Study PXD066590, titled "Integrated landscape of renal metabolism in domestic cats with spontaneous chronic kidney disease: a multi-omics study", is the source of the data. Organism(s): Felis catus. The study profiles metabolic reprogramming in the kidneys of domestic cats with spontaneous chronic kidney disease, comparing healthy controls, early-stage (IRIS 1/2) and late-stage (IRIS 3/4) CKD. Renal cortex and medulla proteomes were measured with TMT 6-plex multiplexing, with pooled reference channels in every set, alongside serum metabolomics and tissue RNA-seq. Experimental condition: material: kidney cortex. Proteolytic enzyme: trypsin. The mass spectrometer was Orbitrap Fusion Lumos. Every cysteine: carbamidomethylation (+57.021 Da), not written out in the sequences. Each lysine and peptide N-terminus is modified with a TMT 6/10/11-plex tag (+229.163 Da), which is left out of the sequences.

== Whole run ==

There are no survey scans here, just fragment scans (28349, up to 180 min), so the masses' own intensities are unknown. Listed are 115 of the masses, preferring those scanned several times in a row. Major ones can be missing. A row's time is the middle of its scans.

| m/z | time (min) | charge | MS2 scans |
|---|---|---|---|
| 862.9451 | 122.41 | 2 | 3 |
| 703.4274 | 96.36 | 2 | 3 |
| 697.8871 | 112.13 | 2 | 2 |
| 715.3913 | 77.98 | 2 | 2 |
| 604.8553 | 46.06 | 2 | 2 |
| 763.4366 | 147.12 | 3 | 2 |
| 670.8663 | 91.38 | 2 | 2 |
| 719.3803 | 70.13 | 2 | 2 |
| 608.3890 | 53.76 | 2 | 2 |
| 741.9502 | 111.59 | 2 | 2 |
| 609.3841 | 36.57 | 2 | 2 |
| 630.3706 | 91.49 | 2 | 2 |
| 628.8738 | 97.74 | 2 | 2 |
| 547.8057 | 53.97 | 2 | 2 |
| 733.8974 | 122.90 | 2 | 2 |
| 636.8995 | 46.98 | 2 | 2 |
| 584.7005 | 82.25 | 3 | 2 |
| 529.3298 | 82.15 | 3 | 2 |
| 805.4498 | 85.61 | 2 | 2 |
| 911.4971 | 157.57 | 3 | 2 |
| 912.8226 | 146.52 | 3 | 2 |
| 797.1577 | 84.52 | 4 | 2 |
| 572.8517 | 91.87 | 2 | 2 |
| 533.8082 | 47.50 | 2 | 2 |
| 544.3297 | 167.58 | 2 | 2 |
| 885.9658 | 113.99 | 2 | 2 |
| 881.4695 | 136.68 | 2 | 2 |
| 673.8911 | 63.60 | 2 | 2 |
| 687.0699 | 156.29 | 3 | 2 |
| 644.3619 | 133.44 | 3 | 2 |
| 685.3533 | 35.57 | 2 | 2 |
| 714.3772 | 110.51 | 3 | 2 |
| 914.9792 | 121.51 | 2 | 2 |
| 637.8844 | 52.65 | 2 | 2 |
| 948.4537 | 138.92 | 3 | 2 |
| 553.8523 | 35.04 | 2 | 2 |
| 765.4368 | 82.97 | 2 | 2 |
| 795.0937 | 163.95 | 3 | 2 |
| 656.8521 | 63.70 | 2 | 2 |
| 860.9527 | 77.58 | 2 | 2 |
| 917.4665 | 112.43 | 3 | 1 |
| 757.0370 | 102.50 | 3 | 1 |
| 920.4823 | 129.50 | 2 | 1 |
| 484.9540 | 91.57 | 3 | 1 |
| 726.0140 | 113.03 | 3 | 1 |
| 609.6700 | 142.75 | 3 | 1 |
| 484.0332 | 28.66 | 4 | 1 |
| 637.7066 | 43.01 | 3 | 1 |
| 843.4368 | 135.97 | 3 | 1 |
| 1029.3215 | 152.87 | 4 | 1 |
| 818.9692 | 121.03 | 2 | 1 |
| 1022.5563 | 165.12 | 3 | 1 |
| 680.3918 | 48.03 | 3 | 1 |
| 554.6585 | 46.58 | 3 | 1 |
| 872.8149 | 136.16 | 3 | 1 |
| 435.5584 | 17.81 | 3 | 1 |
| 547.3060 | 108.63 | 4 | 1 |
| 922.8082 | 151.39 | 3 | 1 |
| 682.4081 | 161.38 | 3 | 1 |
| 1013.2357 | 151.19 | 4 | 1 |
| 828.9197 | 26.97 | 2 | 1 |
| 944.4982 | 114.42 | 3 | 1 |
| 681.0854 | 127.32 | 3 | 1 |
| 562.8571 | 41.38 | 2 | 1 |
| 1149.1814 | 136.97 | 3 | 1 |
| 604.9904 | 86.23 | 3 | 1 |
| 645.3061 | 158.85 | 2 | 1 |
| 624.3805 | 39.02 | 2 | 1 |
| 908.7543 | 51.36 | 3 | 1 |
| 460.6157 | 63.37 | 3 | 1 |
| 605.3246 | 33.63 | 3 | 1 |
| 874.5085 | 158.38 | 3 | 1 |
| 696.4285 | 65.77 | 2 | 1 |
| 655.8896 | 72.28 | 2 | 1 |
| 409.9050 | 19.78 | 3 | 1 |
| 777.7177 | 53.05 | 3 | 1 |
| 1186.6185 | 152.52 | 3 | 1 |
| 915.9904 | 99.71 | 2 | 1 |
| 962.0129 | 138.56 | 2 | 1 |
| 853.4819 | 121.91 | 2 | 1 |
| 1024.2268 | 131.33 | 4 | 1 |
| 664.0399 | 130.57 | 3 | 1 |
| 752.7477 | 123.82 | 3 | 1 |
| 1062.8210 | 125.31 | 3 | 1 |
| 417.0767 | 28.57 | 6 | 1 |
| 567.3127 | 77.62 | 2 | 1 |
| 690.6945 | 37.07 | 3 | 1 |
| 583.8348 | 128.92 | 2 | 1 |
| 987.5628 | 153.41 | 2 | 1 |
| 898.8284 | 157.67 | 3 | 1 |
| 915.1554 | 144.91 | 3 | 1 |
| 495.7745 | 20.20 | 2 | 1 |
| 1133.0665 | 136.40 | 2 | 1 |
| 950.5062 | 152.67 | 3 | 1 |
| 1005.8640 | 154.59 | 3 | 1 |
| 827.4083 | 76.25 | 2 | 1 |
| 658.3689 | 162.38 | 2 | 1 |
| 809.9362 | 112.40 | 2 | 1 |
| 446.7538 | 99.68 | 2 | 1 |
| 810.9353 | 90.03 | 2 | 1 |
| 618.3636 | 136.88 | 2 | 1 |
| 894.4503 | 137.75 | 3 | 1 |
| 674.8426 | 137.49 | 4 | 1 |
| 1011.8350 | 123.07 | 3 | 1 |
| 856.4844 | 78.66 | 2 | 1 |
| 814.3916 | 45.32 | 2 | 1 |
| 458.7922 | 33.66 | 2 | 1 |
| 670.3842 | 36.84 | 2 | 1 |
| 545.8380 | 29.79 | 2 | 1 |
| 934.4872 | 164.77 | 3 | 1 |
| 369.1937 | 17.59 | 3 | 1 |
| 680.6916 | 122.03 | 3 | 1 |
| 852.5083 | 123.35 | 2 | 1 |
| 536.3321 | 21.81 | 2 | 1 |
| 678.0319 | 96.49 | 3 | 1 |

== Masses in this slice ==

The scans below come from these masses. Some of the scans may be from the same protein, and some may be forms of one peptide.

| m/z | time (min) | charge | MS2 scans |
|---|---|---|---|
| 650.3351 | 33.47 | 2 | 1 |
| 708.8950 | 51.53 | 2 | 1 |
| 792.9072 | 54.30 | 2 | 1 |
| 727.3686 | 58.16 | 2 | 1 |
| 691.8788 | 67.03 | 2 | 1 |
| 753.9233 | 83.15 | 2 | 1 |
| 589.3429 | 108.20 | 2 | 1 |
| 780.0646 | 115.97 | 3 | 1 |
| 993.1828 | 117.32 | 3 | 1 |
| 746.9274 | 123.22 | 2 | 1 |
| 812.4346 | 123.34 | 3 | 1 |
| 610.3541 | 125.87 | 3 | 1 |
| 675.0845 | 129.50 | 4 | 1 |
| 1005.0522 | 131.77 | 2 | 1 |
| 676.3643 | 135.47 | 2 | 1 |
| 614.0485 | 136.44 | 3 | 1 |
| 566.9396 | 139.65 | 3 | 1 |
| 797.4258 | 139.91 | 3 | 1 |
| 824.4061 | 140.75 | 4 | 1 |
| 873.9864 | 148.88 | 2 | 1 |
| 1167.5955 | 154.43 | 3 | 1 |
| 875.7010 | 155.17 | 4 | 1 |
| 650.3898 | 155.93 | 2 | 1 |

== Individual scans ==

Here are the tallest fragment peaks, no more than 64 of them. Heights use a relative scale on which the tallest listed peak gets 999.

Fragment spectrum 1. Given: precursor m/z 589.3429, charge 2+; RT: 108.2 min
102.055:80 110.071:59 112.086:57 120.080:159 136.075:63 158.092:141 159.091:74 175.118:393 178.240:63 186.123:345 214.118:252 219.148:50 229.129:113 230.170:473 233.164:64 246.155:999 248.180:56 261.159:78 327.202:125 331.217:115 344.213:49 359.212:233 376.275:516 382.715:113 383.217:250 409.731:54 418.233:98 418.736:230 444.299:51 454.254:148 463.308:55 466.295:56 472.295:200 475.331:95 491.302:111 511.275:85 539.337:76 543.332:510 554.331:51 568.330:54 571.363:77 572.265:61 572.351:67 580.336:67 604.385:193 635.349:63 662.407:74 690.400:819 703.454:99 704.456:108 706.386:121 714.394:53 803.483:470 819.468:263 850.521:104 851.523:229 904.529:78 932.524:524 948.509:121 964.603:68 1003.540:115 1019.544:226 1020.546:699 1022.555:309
Rank 1: ELAFLEAR (0.99)
Protein: ethanolamine-phosphate cytidylyltransferase (PCYT2, A0ABI7YH40)
Peak annotations: [(102.055, "immonium E"), (112.086, "immonium R-NH3"), (120.080, "immonium F"), (158.092, "y1-NH3+"), (175.118, "y1+"), (229.129, "y2-NH3+"), (230.170, "intact tag"), (233.164, "internal FL-CO"), (246.155, "y2+"), (261.159, "internal FL"), (331.217, "a1+"), (359.212, "b1+"), (444.299, "a2+"), (472.295, "b2+"), (543.332, "b3+"), (580.336, "precursor-H2O++"), (635.349, "y5+"), (662.407, "a4+"), (690.400, "b4+"), (706.386, "y6+"), (803.483, "b5+"), (819.468, "y7+"), (904.529, "a6+"), (932.524, "b6+")]

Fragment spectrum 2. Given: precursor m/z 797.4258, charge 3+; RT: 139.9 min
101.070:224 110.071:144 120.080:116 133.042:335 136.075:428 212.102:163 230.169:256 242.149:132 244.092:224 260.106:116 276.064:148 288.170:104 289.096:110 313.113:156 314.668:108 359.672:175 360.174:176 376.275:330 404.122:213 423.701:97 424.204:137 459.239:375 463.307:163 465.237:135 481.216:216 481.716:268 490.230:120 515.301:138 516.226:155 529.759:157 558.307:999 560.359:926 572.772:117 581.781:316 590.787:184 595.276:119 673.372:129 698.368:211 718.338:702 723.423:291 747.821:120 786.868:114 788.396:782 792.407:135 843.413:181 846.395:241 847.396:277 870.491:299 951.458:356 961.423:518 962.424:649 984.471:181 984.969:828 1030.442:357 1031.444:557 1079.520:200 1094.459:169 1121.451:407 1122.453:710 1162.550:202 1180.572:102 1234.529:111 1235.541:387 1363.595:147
Rank 1: GIDASDYQTVQIFYPSK (0.99)
Protein: Prolyl endopeptidase (PREP, A0ABI7VX42)
Peak annotations: [(101.070, "immonium Q"), (120.080, "immonium F"), (136.075, "immonium Y"), (230.169, "intact tag"), (376.275, "y1+"), (463.307, "y2+"), (515.301, "b3+"), (560.359, "y3+"), (673.372, "b5+"), (723.423, "y4+"), (788.396, "b6+"), (870.491, "y5+"), (951.458, "b7+"), (1079.520, "b8+"), (1162.550, "b9-H2O+"), (1180.572, "b9+")]

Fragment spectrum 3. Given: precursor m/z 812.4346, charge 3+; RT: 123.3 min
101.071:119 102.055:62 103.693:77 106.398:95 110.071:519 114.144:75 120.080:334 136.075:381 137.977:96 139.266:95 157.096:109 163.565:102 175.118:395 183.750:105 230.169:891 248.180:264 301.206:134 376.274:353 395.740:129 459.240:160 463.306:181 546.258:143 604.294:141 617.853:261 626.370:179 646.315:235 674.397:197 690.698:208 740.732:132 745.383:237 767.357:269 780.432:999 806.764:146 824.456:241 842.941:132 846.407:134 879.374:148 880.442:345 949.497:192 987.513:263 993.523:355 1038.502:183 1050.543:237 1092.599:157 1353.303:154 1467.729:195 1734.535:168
Rank 1: AMGDYLIVGVHTDEEISK (0.99)
Protein: ethanolamine-phosphate cytidylyltransferase (PCYT2, A0ABI7YH40)
Peak annotations: [(102.055, "immonium E"), (110.071, "immonium H"), (136.075, "immonium Y"), (230.169, "intact tag"), (301.206, "b1+"), (376.274, "y1+"), (463.306, "y2+"), (604.294, "b4+"), (767.357, "b5+"), (806.764, "precursor-NH3+++"), (880.442, "b6+"), (949.497, "y6+"), (993.523, "b7+"), (1050.543, "y7+"), (1092.599, "b8+")]

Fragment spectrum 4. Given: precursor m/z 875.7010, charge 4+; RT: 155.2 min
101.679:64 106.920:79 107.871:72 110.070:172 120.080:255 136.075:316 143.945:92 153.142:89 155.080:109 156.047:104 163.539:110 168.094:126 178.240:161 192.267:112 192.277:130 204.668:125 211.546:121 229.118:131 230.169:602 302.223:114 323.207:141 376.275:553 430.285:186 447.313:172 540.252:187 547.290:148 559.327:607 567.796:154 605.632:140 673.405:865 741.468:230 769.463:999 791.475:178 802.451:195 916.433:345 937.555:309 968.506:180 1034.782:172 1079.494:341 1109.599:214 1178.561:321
Rank 1: SLEPLPANGPDFGALGEEAEFVEVEPEAK (0.90)
Protein: POTRA domain-containing protein (SAMM50, A0ABI7YF38)
Peak annotations: [(120.080, "immonium F"), (155.080, "internal GP"), (229.118, "internal VE"), (230.169, "intact tag"), (376.275, "y1+"), (430.285, "b2+"), (447.313, "y2+"), (559.327, "b3+"), (673.405, "y4+"), (741.468, "a5+"), (769.463, "b5+"), (802.451, "y5+"), (937.555, "b7+")]

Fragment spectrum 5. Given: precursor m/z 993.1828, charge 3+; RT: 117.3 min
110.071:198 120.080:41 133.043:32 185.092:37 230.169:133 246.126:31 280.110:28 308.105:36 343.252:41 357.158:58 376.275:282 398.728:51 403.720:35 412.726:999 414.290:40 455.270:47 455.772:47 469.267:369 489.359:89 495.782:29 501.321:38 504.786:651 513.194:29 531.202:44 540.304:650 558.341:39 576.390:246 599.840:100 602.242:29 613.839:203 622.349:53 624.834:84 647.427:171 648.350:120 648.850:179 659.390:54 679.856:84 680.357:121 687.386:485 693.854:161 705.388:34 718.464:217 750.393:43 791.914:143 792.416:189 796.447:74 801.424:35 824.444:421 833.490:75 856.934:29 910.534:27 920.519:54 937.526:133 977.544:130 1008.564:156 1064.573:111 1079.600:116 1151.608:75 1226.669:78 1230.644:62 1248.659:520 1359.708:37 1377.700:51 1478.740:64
Rank 1: LASGEHIAAFCLTEPSSGSDAASIK (0.99)
Protein: Acyl-CoA dehydrogenase family member 9 (ACAD9, A0ABI7WV79)
Peak annotations: [(110.071, "immonium H"), (120.080, "immonium F"), (133.043, "immonium C(cam)"), (185.092, "internal PS"), (230.169, "intact tag"), (280.110, "internal FC-CO"), (308.105, "internal FC"), (343.252, "b1+"), (376.275, "y1+"), (403.720, "b6-H2O++"), (412.726, "b6++"), (414.290, "b2+"), (469.267, "b7++"), (489.359, "y2+"), (495.782, "b8-H2O++"), (501.321, "b3+"), (504.786, "b8++"), (531.202, "internal PSSGSD"), (540.304, "b9++"), (558.341, "b4+"), (576.390, "y3+"), (613.839, "b10++"), (624.834, "y11++"), (647.427, "y4+"), (659.390, "a5+"), (687.386, "b5+"), (693.854, "b11++"), (718.464, "y5+"), (750.393, "b12++"), (791.914, "b13-H2O++"), (792.416, "b13-H2O++ isotope"), (796.447, "a6+"), (824.444, "b6+"), (833.490, "y6+"), (920.519, "y7+"), (937.526, "b7+"), (977.544, "y8+"), (1008.564, "b8+"), (1064.573, "y9+"), (1079.600, "b9+"), (1151.608, "y10+"), (1226.669, "b10+"), (1230.644, "y11-H2O+"), (1248.659, "y11+"), (1377.700, "y12+"), (1478.740, "y13+")]

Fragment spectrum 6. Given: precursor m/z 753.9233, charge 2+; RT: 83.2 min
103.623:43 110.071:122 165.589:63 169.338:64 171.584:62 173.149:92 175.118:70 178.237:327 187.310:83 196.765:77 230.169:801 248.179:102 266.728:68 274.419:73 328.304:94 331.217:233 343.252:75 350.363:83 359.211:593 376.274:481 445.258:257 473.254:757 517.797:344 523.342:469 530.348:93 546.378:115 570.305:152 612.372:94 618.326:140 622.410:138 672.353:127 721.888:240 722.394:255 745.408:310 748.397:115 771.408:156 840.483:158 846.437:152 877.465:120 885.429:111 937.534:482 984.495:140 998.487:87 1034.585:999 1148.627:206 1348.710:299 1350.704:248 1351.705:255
Rank 1: ENPPSMVFK (0.99)
Protein: Transgelin (TAGLN, A0ABI8ADB1)
Peak annotations: [(230.169, "intact tag"), (331.217, "a1+"), (359.211, "b1+"), (376.274, "y1+"), (445.258, "a2+"), (473.254, "b2+"), (517.797, "y7++"), (523.342, "y2+"), (570.305, "b3+"), (622.410, "y3+"), (745.408, "precursor-NH3++"), (840.483, "y5+"), (885.429, "b6+"), (937.534, "y6+"), (984.495, "b7+"), (1034.585, "y7+"), (1148.627, "y8+")]

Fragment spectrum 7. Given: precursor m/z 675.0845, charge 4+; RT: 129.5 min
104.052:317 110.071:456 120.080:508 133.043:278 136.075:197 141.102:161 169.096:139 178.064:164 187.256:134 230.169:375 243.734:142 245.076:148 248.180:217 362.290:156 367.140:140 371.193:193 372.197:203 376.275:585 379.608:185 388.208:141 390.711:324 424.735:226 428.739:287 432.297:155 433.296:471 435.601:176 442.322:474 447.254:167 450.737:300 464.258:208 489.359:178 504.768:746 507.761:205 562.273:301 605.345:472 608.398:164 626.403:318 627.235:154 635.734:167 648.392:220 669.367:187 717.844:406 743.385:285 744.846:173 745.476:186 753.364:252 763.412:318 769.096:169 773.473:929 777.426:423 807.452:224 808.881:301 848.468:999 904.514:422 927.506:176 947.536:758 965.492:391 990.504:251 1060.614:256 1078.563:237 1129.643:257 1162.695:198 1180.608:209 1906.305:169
Rank 1: VIPSFMCQAGDFTNHN(deam)GTGGK (0.98)
Protein: Peptidyl-prolyl cis-trans isomerase (PPIF, A0ABI7Z3F0)
Peak annotations: [(104.052, "immonium M"), (110.071, "immonium H"), (120.080, "immonium F"), (133.043, "immonium C(cam)"), (230.169, "intact tag"), (376.275, "y1+"), (433.296, "y2+"), (442.322, "b2+"), (450.737, "y7++"), (507.761, "y8++"), (608.398, "b4-H2O+"), (626.403, "b4+"), (648.392, "y5+"), (717.844, "y12++"), (744.846, "y13-NH3++"), (745.476, "a5+"), (753.364, "y13++"), (763.412, "y6+"), (773.473, "b5+"), (808.881, "y14-NH3++"), (904.514, "b6+")]

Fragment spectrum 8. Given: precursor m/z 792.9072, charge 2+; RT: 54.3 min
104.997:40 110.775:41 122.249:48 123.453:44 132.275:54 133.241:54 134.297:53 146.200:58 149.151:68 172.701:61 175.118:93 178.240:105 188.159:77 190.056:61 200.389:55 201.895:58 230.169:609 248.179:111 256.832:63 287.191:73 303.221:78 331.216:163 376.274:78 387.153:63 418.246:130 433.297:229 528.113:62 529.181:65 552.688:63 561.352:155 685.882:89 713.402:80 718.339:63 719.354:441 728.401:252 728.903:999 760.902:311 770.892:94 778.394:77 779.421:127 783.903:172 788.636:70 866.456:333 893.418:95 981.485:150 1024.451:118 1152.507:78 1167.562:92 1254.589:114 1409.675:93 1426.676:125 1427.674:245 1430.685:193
Rank 1: TSWDSSMQGK (0.99)
Protein: Ammonium transporter Rh type C (RHCG, A0ABI7XR08)
Peak annotations: [(230.169, "intact tag"), (303.221, "a1+"), (331.216, "b1+"), (376.274, "y1+"), (418.246, "b2+"), (433.297, "y2+"), (561.352, "y3+"), (719.354, "b4+"), (779.421, "y5+"), (783.903, "precursor-H2O++"), (866.456, "y6+"), (893.418, "b6+"), (981.485, "y7+"), (1024.451, "b7+"), (1152.507, "b8+"), (1167.562, "y8+"), (1254.589, "y9+")]

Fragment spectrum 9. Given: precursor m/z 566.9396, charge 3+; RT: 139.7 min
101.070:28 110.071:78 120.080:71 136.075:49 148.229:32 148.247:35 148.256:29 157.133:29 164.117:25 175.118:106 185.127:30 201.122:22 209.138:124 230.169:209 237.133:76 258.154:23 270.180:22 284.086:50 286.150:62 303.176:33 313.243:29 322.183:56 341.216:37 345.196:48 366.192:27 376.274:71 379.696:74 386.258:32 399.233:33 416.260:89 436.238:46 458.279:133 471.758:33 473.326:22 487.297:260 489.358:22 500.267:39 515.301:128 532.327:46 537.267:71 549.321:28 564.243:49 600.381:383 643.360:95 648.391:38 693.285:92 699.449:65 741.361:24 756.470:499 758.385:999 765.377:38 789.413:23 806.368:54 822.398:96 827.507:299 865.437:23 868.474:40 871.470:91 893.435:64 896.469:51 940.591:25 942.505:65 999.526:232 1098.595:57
Rank 1: FCLDGALEEMER (0.90)
Protein: Acyl-coenzyme A diphosphatase NUDT19 (NUDT19, A0ABI7W7I0)
Peak annotations: [(120.080, "immonium F"), (175.118, "y1+"), (230.169, "intact tag"), (286.150, "y2-H2O+"), (537.267, "b2+"), (564.243, "y4+"), (693.285, "y5+"), (765.377, "b4+"), (806.368, "y6+"), (822.398, "b5+"), (865.437, "a6+"), (893.435, "b6+")]
Probably mixed in: DLGQDLAGVIAIQR (3+, m/z 566.66): y2+ 303.176, y3+ 416.260, b2+ 458.279, y4+ 487.297, b3+ 515.301, y5+ 600.381, b4+ 643.360, y6+ 699.449, y7+ 756.470, b5+ 758.385, y8+ 827.507, b6+ 871.470, y9+ 940.591, b7+ 942.505, b8+ 999.526, b9+ 1098.595

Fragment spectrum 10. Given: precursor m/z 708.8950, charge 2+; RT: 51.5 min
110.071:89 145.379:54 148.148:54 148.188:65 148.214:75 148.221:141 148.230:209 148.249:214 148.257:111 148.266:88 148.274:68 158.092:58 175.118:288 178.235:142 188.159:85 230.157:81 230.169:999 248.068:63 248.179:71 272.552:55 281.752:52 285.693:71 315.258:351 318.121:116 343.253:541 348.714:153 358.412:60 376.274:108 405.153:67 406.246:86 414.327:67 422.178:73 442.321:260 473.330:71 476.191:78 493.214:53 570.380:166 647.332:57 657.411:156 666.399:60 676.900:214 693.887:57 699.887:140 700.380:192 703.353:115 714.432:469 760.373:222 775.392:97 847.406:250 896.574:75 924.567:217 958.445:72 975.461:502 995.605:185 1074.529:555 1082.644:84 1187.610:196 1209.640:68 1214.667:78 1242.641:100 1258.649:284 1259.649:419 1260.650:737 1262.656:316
Rank 1: LVQSGPLASCR (0.99)
Protein: Beta-glucuronidase (GUSB, O97524)
Peak annotations: [(158.092, "y1-NH3+"), (175.118, "y1+"), (230.169, "intact tag"), (248.068, "internal SC"), (315.258, "a1+"), (318.121, "y2-NH3+"), (343.253, "b1+"), (405.153, "y3-NH3+"), (414.327, "a2+"), (422.178, "y3+"), (442.321, "b2+"), (476.191, "y4-NH3+"), (493.214, "y4+"), (570.380, "b3+"), (657.411, "b4+"), (699.887, "precursor-H2O++"), (700.380, "precursor-NH3++"), (703.353, "y6+"), (714.432, "b5+"), (760.373, "y7+"), (847.406, "y8+"), (896.574, "a7+"), (924.567, "b7+"), (958.445, "y9-NH3+"), (975.461, "y9+"), (995.605, "b8+"), (1074.529, "y10+"), (1082.644, "b9+")]

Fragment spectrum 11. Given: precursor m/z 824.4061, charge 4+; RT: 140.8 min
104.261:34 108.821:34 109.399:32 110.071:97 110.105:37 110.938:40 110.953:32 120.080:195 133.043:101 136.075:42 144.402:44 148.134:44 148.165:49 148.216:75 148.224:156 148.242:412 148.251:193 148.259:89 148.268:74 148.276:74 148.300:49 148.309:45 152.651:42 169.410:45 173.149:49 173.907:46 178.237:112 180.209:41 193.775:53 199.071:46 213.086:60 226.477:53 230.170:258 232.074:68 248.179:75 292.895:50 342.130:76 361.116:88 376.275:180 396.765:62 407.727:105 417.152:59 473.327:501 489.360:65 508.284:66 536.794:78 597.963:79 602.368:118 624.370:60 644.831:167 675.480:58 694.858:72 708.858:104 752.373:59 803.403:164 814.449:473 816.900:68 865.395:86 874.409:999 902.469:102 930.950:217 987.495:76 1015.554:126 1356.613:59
Rank 1: LCYHVLGTDQSEDILCAEFPDEPK (0.99)
Protein: Prolyl endopeptidase (PREP, A0ABI7VX42)
Peak annotations: [(110.071, "immonium H"), (120.080, "immonium F"), (133.043, "immonium C(cam)"), (136.075, "immonium Y"), (213.086, "internal PD"), (230.170, "intact tag"), (232.074, "internal CA"), (342.130, "internal PDE"), (361.116, "internal CAE"), (376.275, "y1+"), (407.727, "y5++"), (473.327, "y2+"), (508.284, "b6++"), (536.794, "b7++"), (602.368, "y3+"), (644.831, "b9++"), (708.858, "b10++"), (752.373, "b11++"), (803.403, "b4+"), (814.449, "y5+"), (816.900, "b12++"), (865.395, "b13-H2O++"), (874.409, "b13++"), (902.469, "b5+"), (930.950, "b14++"), (987.495, "b15++"), (1015.554, "b6+")]

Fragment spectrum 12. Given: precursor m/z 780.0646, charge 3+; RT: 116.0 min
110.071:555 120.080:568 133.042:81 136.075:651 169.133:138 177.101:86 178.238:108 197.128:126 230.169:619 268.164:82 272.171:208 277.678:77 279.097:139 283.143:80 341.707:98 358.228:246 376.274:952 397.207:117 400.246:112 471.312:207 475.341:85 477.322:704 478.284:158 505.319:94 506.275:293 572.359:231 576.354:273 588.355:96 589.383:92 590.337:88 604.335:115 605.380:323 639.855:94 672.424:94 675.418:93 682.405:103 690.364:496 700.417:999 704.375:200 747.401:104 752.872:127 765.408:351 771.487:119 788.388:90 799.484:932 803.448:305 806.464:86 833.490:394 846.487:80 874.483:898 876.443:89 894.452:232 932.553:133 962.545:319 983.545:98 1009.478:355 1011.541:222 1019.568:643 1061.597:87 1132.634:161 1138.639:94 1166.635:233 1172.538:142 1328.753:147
Rank 1: QITQVYGFYDECQTK (0.99)
Protein: Serine/threonine-protein phosphatase (PPP6C, A0ABI7ZWS4)
Peak annotations: [(120.080, "immonium F"), (133.042, "immonium C(cam)"), (136.075, "immonium Y"), (230.169, "intact tag"), (279.097, "internal YD"), (358.228, "b1+"), (376.274, "y1+"), (471.312, "b2+"), (477.322, "y2+"), (572.359, "b3+"), (588.355, "y3-NH3+"), (605.380, "y3+"), (672.424, "a4+"), (682.405, "b4-H2O+"), (700.417, "b4+"), (747.401, "y4-H2O+"), (765.408, "y4+"), (771.487, "a5+"), (799.484, "b5+"), (876.443, "y5-H2O+"), (894.452, "y5+"), (962.545, "b6+"), (1009.478, "y6+"), (1019.568, "b7+"), (1138.639, "a8+"), (1166.635, "b8+"), (1172.538, "y7+")]

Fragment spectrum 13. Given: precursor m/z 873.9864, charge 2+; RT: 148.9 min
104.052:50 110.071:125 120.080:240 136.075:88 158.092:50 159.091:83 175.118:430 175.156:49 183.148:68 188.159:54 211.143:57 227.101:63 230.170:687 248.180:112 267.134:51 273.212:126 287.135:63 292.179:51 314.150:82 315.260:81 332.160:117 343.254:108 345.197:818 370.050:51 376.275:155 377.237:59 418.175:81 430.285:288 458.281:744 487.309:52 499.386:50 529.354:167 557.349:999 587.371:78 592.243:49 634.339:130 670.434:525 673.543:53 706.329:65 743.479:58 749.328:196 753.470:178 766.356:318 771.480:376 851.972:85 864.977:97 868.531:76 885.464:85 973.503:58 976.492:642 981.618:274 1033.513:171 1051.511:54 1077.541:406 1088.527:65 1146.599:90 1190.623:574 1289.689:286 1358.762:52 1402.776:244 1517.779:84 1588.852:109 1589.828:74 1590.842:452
Rank 1: DLVITPIPSFMER (0.99)
Protein: Acyl-coenzyme A amino acid N-acyltransferase 2-like (MRPL50, A0ABI7WL16)
Peak annotations: [(104.052, "immonium M"), (120.080, "immonium F"), (158.092, "y1-NH3+"), (175.118, "y1+"), (183.148, "internal PI-CO"), (211.143, "internal PI"), (230.170, "intact tag"), (287.135, "y2-NH3+"), (314.150, "internal PSF-H2O"), (332.160, "internal PSF"), (345.197, "b1+"), (418.175, "y3-NH3+"), (430.285, "a2+"), (458.281, "b2+"), (529.354, "a3+"), (557.349, "b3+"), (592.243, "internal PSFME"), (670.434, "b4+"), (749.328, "y6-NH3+"), (753.470, "b5-H2O+"), (766.356, "y6+"), (771.480, "b5+"), (864.977, "precursor-H2O++"), (868.531, "b6+"), (976.492, "y8+"), (981.618, "b7+"), (1077.541, "y9+"), (1190.623, "y10+"), (1289.689, "y11+"), (1402.776, "y12+")]

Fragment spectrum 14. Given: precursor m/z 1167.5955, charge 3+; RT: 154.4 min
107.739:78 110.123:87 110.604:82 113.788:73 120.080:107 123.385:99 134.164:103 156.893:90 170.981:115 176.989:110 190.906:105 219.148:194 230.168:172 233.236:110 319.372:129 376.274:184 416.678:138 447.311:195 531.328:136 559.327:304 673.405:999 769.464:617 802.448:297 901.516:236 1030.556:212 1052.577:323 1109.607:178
Compared with scan 4, the neutral mass is about 0.99 Da heavier. Recurring here: that scan's b3+, b5+, y1+, y2+, y4+ and y5+.
Rank 1: SLEPLPAN(deam)GPDFGALGEEAEFVEVEPEAK (0.90)
Protein: POTRA domain-containing protein (SAMM50, A0ABI7YF38)
Peak annotations: [(120.080, "immonium F"), (230.168, "intact tag"), (376.274, "y1+"), (447.311, "y2+"), (531.328, "a3+"), (559.327, "b3+"), (673.405, "y4+"), (769.464, "b5+"), (802.448, "y5+"), (901.516, "y6+"), (1030.556, "y7+"), (1052.577, "b8+"), (1109.607, "b9+")]

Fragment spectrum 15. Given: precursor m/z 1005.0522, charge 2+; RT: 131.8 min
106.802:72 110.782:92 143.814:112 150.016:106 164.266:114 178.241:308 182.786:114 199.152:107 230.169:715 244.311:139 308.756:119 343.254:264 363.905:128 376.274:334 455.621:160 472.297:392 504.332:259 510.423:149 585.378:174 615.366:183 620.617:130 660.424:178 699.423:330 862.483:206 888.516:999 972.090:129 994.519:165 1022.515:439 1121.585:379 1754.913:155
Rank 1: LELNYCVPMGVQK (0.99)
Protein: POTRA domain-containing protein (SAMM50, A0ABI7YF38)
Peak annotations: [(230.169, "intact tag"), (343.254, "b1+"), (376.274, "y1+"), (472.297, "b2+"), (504.332, "y2+"), (585.378, "b3+"), (660.424, "y4+"), (699.423, "b4+"), (862.483, "b5+"), (888.516, "y6+"), (994.519, "a6+"), (1022.515, "b6+"), (1121.585, "b7+")]

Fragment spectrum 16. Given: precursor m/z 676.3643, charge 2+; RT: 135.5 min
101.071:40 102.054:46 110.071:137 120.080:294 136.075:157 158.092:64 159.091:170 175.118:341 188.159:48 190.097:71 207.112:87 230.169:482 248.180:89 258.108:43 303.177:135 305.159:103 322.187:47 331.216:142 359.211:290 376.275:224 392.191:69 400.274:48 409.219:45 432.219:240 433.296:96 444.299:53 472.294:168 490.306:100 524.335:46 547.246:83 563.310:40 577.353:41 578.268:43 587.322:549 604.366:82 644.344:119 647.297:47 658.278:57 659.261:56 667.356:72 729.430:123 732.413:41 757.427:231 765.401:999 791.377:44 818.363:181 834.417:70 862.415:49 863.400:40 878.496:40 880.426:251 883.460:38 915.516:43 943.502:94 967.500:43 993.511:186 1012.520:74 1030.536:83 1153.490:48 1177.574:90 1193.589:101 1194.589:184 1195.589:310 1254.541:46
Rank 1: ELN(deam)GLWSFR (0.99)
Protein: Beta-glucuronidase (GUSB, O97524)
Peak annotations: [(102.054, "immonium E"), (120.080, "immonium F"), (158.092, "y1-NH3+"), (159.091, "immonium W"), (175.118, "y1+"), (230.169, "intact tag"), (305.159, "y2-NH3+"), (322.187, "y2+"), (331.216, "a1+"), (359.211, "b1+"), (392.191, "y3-NH3+"), (409.219, "y3+"), (444.299, "a2+"), (472.294, "b2+"), (578.268, "y4-NH3+"), (587.322, "b3+"), (644.344, "b4+"), (667.356, "precursor-H2O++"), (729.430, "a5+"), (757.427, "b5+"), (765.401, "y6+"), (862.415, "y7-H2O+"), (863.400, "y7-NH3+"), (880.426, "y7+"), (915.516, "a6+"), (943.502, "b6+"), (993.511, "y8+"), (1012.520, "b7-H2O+"), (1030.536, "b7+")]

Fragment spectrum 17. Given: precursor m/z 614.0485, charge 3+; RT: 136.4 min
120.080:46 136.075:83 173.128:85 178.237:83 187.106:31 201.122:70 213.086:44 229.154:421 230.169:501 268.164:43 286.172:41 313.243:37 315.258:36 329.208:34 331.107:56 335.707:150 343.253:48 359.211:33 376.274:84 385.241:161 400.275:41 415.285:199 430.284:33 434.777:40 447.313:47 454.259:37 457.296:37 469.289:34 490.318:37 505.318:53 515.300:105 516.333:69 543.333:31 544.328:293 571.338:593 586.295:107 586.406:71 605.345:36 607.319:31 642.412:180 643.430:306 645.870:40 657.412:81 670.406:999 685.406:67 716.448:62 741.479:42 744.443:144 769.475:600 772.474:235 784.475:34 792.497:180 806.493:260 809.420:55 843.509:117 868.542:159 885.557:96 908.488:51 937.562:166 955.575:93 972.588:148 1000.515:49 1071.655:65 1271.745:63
Rank 1: LGGNVVVSLEGKPL (0.99)
Protein: ADF-H domain-containing protein (CFL2, A0ABI7WY90)
Peak annotations: [(173.128, "internal SL-CO"), (187.106, "internal VS"), (201.122, "internal SL"), (229.154, "y2+"), (230.169, "intact tag"), (315.258, "a1+"), (343.253, "b1+"), (385.241, "internal VVVS"), (400.275, "b2+"), (415.285, "internal GK"), (457.296, "b3+"), (544.328, "internal EGK"), (571.338, "b4+"), (586.406, "y3+"), (642.412, "a5+"), (643.430, "y4+"), (657.412, "internal LEGK"), (670.406, "b5+"), (741.479, "a6+"), (769.475, "b6+"), (772.474, "y5+"), (806.493, "b12++"), (868.542, "b7+"), (885.557, "y6+"), (937.562, "b8-H2O+"), (955.575, "b8+"), (972.588, "y7+"), (1071.655, "y8+")]

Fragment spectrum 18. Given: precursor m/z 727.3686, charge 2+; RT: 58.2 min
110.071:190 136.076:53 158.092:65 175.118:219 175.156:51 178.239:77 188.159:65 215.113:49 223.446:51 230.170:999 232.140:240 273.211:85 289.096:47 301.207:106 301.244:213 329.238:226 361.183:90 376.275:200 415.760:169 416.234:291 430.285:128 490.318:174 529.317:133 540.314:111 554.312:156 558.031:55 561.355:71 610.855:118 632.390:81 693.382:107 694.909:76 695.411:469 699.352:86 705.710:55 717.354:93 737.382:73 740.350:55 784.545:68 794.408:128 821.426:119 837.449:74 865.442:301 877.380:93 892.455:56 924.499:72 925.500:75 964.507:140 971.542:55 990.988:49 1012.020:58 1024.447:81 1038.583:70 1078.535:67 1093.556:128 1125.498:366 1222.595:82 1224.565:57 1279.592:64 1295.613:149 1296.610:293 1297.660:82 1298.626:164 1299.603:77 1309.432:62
Rank 1: VTFCGAVEEGR (0.99)
Protein: Aldehyde dehydrogenase family 16 member A1 (ALDH16A1, A0ABI7Z9S8)
Peak annotations: [(158.092, "y1-NH3+"), (175.118, "y1+"), (215.113, "y2-NH3+"), (230.170, "intact tag"), (232.140, "y2+"), (289.096, "internal CGA"), (301.244, "a1+"), (329.238, "b1+"), (361.183, "y3+"), (430.285, "b2+"), (717.354, "y7+"), (737.382, "b4+"), (794.408, "b5+"), (837.449, "a6+"), (865.442, "b6+"), (877.380, "y8+"), (964.507, "b7+"), (1024.447, "y9+"), (1093.556, "b8+"), (1125.498, "y10+"), (1222.595, "b9+")]

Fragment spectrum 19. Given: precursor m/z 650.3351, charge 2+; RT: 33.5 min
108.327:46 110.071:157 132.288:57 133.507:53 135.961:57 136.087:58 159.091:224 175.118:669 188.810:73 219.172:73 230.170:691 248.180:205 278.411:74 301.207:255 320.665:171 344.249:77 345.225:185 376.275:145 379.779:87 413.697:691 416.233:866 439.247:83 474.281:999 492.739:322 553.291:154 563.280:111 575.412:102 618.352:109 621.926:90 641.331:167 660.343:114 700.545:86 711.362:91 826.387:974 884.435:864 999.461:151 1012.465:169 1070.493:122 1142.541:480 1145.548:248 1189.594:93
Rank 1: ADHSADWLR (0.99)
Protein: Acyl-coenzyme A diphosphatase NUDT19 (NUDT19, A0ABI7W7I0)
Peak annotations: [(110.071, "immonium H"), (159.091, "immonium W"), (175.118, "y1+"), (230.170, "intact tag"), (301.207, "b1+"), (320.665, "b4++"), (413.697, "b6++"), (416.233, "b2+"), (474.281, "y3+"), (553.291, "b3+"), (563.280, "b8++"), (641.331, "precursor-H2O++"), (660.343, "y5+"), (711.362, "b5+"), (826.387, "b6+"), (884.435, "y7+"), (999.461, "y8+"), (1012.465, "b7+")]

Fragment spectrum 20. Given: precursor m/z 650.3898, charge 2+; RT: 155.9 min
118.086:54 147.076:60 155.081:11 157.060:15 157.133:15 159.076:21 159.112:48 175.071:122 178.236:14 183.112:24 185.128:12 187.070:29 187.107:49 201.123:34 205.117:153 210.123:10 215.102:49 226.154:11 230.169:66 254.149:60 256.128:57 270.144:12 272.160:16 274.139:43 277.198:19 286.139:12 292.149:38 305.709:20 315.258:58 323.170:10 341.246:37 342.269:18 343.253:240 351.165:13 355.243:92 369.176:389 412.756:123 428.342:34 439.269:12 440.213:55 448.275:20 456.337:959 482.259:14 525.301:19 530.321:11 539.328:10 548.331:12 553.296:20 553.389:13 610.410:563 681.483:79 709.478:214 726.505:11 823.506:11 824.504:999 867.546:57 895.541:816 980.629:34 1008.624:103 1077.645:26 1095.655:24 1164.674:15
Rank 1: ILPGVDALSSV (0.99)
Protein: Phosphoglycerate kinase (PGK1, A0ABI7VS79)
Peak annotations: [(118.086, "y1+"), (147.076, "internal SS-CO"), (155.081, "internal PG"), (157.060, "internal SS-H2O"), (157.133, "internal AL-CO"), (159.076, "internal DA-CO"), (175.071, "internal SS"), (183.112, "internal LS-H2O"), (185.128, "internal AL"), (187.070, "internal DA"), (187.107, "y2-H2O+"), (201.123, "internal LS"), (205.117, "y2+"), (215.102, "internal VD"), (230.169, "intact tag"), (254.149, "internal PGV"), (272.160, "internal ALS"), (274.139, "y3-H2O+"), (286.139, "internal VDA"), (292.149, "y3+"), (315.258, "a1+"), (343.253, "b1+"), (369.176, "internal PGVD"), (428.342, "a2+"), (440.213, "internal PGVDA"), (456.337, "b2+"), (553.296, "internal PGVDAL"), (553.389, "b3+"), (610.410, "b4+"), (681.483, "a5+"), (709.478, "b5+"), (824.504, "b6+"), (867.546, "a7+"), (895.541, "b7+"), (980.629, "a8+"), (1008.624, "b8+"), (1077.645, "b9-H2O+"), (1095.655, "b9+"), (1164.674, "b10-H2O+")]

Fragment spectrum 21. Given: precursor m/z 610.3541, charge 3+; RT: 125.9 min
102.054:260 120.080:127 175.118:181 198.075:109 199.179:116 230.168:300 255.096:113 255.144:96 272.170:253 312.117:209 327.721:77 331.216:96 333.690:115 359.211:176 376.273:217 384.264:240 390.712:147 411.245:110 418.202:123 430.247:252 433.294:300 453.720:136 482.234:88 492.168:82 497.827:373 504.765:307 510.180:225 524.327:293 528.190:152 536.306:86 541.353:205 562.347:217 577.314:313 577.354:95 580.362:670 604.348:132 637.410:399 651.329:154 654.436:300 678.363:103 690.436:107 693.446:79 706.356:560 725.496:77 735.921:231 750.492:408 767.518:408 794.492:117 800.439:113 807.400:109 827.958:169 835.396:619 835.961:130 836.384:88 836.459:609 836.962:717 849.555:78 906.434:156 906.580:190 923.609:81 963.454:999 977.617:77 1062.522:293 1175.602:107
Rank 1: EAFEEAGVLLLRPR (0.99)
Protein: Acyl-coenzyme A diphosphatase NUDT19 (NUDT19, A0ABI7W7I0)
Peak annotations: [(102.054, "immonium E"), (120.080, "immonium F"), (175.118, "y1+"), (230.168, "intact tag"), (255.144, "y2-NH3+"), (272.170, "y2+"), (327.721, "y5++"), (331.216, "a1+"), (359.211, "b1+"), (384.264, "y6++"), (411.245, "y3-NH3+"), (430.247, "b2+"), (497.827, "y9++"), (524.327, "y4-NH3+"), (541.353, "y4+"), (562.347, "y10++"), (577.314, "b3+"), (604.348, "precursor-H2O+++"), (637.410, "y5-NH3+"), (654.436, "y5+"), (678.363, "a4+"), (706.356, "b4+"), (735.921, "y13++"), (750.492, "y6-NH3+"), (767.518, "y6+"), (807.400, "a5+"), (827.958, "b13++"), (835.396, "b5+"), (849.555, "y7-NH3+"), (906.434, "b6+"), (906.580, "y8-NH3+"), (923.609, "y8+"), (963.454, "b7+"), (977.617, "y9-NH3+"), (1062.522, "b8+"), (1175.602, "b9+")]

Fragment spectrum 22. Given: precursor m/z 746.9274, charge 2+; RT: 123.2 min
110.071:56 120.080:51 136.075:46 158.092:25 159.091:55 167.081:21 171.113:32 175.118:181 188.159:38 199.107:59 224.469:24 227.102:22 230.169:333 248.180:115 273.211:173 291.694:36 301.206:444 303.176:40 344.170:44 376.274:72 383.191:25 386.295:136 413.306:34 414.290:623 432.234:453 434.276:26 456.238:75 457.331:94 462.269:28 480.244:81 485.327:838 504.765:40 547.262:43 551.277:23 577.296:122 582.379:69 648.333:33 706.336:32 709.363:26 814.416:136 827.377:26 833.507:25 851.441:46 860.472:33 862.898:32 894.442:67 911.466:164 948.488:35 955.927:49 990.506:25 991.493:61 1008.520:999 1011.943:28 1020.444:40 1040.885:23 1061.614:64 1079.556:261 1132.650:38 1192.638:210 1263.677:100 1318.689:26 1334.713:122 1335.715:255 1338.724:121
Rank 1: ALAPPPGLDAWR (0.99)
Protein: Acyl-coenzyme A diphosphatase NUDT19 (NUDT19, A0ABI7W7I0)
Peak annotations: [(158.092, "y1-NH3+"), (159.091, "immonium W"), (171.113, "internal GL"), (175.118, "y1+"), (230.169, "intact tag"), (273.211, "a1+"), (301.206, "b1+"), (344.170, "y2-NH3+"), (383.191, "internal PGLD"), (386.295, "a2+"), (414.290, "b2+"), (432.234, "y3+"), (456.238, "y8++"), (457.331, "a3+"), (462.269, "internal PPPGL"), (480.244, "internal PPGLD"), (485.327, "b3+"), (504.765, "y9++"), (547.262, "y4+"), (551.277, "internal PPGLDA"), (577.296, "internal PPPGLD"), (582.379, "b4+"), (814.416, "y7+"), (833.507, "b7+"), (894.442, "y8-NH3+"), (911.466, "y8+"), (990.506, "y9-H2O+"), (991.493, "y9-NH3+"), (1008.520, "y9+"), (1061.614, "b9+"), (1079.556, "y10+"), (1132.650, "b10+"), (1192.638, "y11+")]

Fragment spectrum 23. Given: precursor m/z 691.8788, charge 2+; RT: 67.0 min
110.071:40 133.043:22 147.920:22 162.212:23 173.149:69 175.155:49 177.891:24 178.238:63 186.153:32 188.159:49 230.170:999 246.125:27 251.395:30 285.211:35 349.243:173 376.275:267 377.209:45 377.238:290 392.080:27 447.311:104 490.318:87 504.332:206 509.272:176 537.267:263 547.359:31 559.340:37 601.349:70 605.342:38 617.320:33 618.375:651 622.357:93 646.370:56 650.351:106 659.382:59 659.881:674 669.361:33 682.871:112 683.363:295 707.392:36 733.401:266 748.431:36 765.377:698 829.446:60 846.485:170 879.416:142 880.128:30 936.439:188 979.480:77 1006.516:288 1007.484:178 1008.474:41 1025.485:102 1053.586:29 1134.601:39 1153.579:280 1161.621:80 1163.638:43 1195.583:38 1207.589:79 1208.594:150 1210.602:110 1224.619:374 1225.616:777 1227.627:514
Rank 1: FCLDNGAK (0.99)
Protein: Phosphoglycerate kinase (PGK1, A0ABI7VS79)
Peak annotations: [(133.043, "immonium C(cam)"), (230.170, "intact tag"), (349.243, "a1+"), (376.275, "y1+"), (377.238, "b1+"), (447.311, "y2+"), (504.332, "y3+"), (509.272, "a2+"), (537.267, "b2+"), (601.349, "y4-NH3+"), (618.375, "y4+"), (622.357, "a3+"), (650.351, "b3+"), (682.871, "precursor-H2O++"), (683.363, "precursor-NH3++"), (733.401, "y5+"), (765.377, "b4+"), (846.485, "y6+"), (879.416, "b5+"), (936.439, "b6+"), (979.480, "a7+"), (1006.516, "y7+"), (1007.484, "b7+")]

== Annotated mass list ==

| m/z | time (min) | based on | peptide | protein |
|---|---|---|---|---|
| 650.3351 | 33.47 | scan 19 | ADHSADWLR | NUDT19 |
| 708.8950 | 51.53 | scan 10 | LVQSGPLASCR | GUSB |
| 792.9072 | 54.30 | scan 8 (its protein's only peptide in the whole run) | TSWDSSMQGK | RHCG (rests on one peptide) |
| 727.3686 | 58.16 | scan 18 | VTFCGAVEEGR | ALDH16A1 |
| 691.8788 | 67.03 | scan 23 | FCLDNGAK | PGK1 |
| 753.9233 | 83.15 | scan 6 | ENPPSMVFK | TAGLN |
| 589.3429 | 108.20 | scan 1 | ELAFLEAR | PCYT2 |
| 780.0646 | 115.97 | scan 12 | QITQVYGFYDECQTK | PPP6C |
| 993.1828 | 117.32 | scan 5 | LASGEHIAAFCLTEPSSGSDAASIK | ACAD9 |
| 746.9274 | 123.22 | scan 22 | ALAPPPGLDAWR | NUDT19 |
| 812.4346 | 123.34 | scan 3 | AMGDYLIVGVHTDEEISK | PCYT2 |
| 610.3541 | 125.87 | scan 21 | EAFEEAGVLLLRPR | NUDT19 |
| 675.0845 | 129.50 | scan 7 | VIPSFMCQAGDFTNHN(deam)GTGGK | PPIF |
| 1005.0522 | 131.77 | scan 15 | LELNYCVPMGVQK | SAMM50 |
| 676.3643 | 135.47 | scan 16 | ELN(deam)GLWSFR | GUSB |
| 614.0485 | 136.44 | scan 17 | LGGNVVVSLEGKPL | CFL2 |
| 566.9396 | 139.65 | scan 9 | FCLDGALEEMER | NUDT19 |
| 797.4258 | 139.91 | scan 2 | GIDASDYQTVQIFYPSK | PREP |
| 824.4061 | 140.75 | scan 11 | LCYHVLGTDQSEDILCAEFPDEPK | PREP |
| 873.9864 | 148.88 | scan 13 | DLVITPIPSFMER | MRPL50 |
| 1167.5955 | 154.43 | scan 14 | SLEPLPAN(deam)GPDFGALGEEAEFVEVEPEAK | SAMM50 |
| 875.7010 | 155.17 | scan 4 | SLEPLPANGPDFGALGEEAEFVEVEPEAK | SAMM50 |
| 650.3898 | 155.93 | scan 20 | ILPGVDALSSV | PGK1 |

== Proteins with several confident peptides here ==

- Scans 1 and 3: 2 peptides of ethanolamine-phosphate cytidylyltransferase (PCYT2, A0ABI7YH40). These scans cover residues 15-32 and 335-342 of its 357 residues.
- Scans 2 and 11: 2 peptides of Prolyl endopeptidase (PREP, A0ABI7VX42). These scans cover residues 231-254 and 450-466 of its 731 residues.
- Scans 4, 14 and 15: 2 peptides of POTRA domain-containing protein (SAMM50, A0ABI7YF38). These scans cover residues 8-36 and 440-452 of its 469 residues.
- Scans 9, 19, 21 and 22: 4 peptides of Acyl-coenzyme A diphosphatase NUDT19 (NUDT19, A0ABI7W7I0). These scans cover residues 67-75, 125-138, 150-161 and 272-283 of its 368 residues.
- Scans 10 and 16: 2 peptides of Beta-glucuronidase (GUSB, O97524). These scans cover residues 40-48 and 156-166 of its 651 residues.
- Scans 20 and 23: 2 peptides of Phosphoglycerate kinase (PGK1, A0ABI7VS79). These scans cover residues 49-56 and 407-417 of its 417 residues.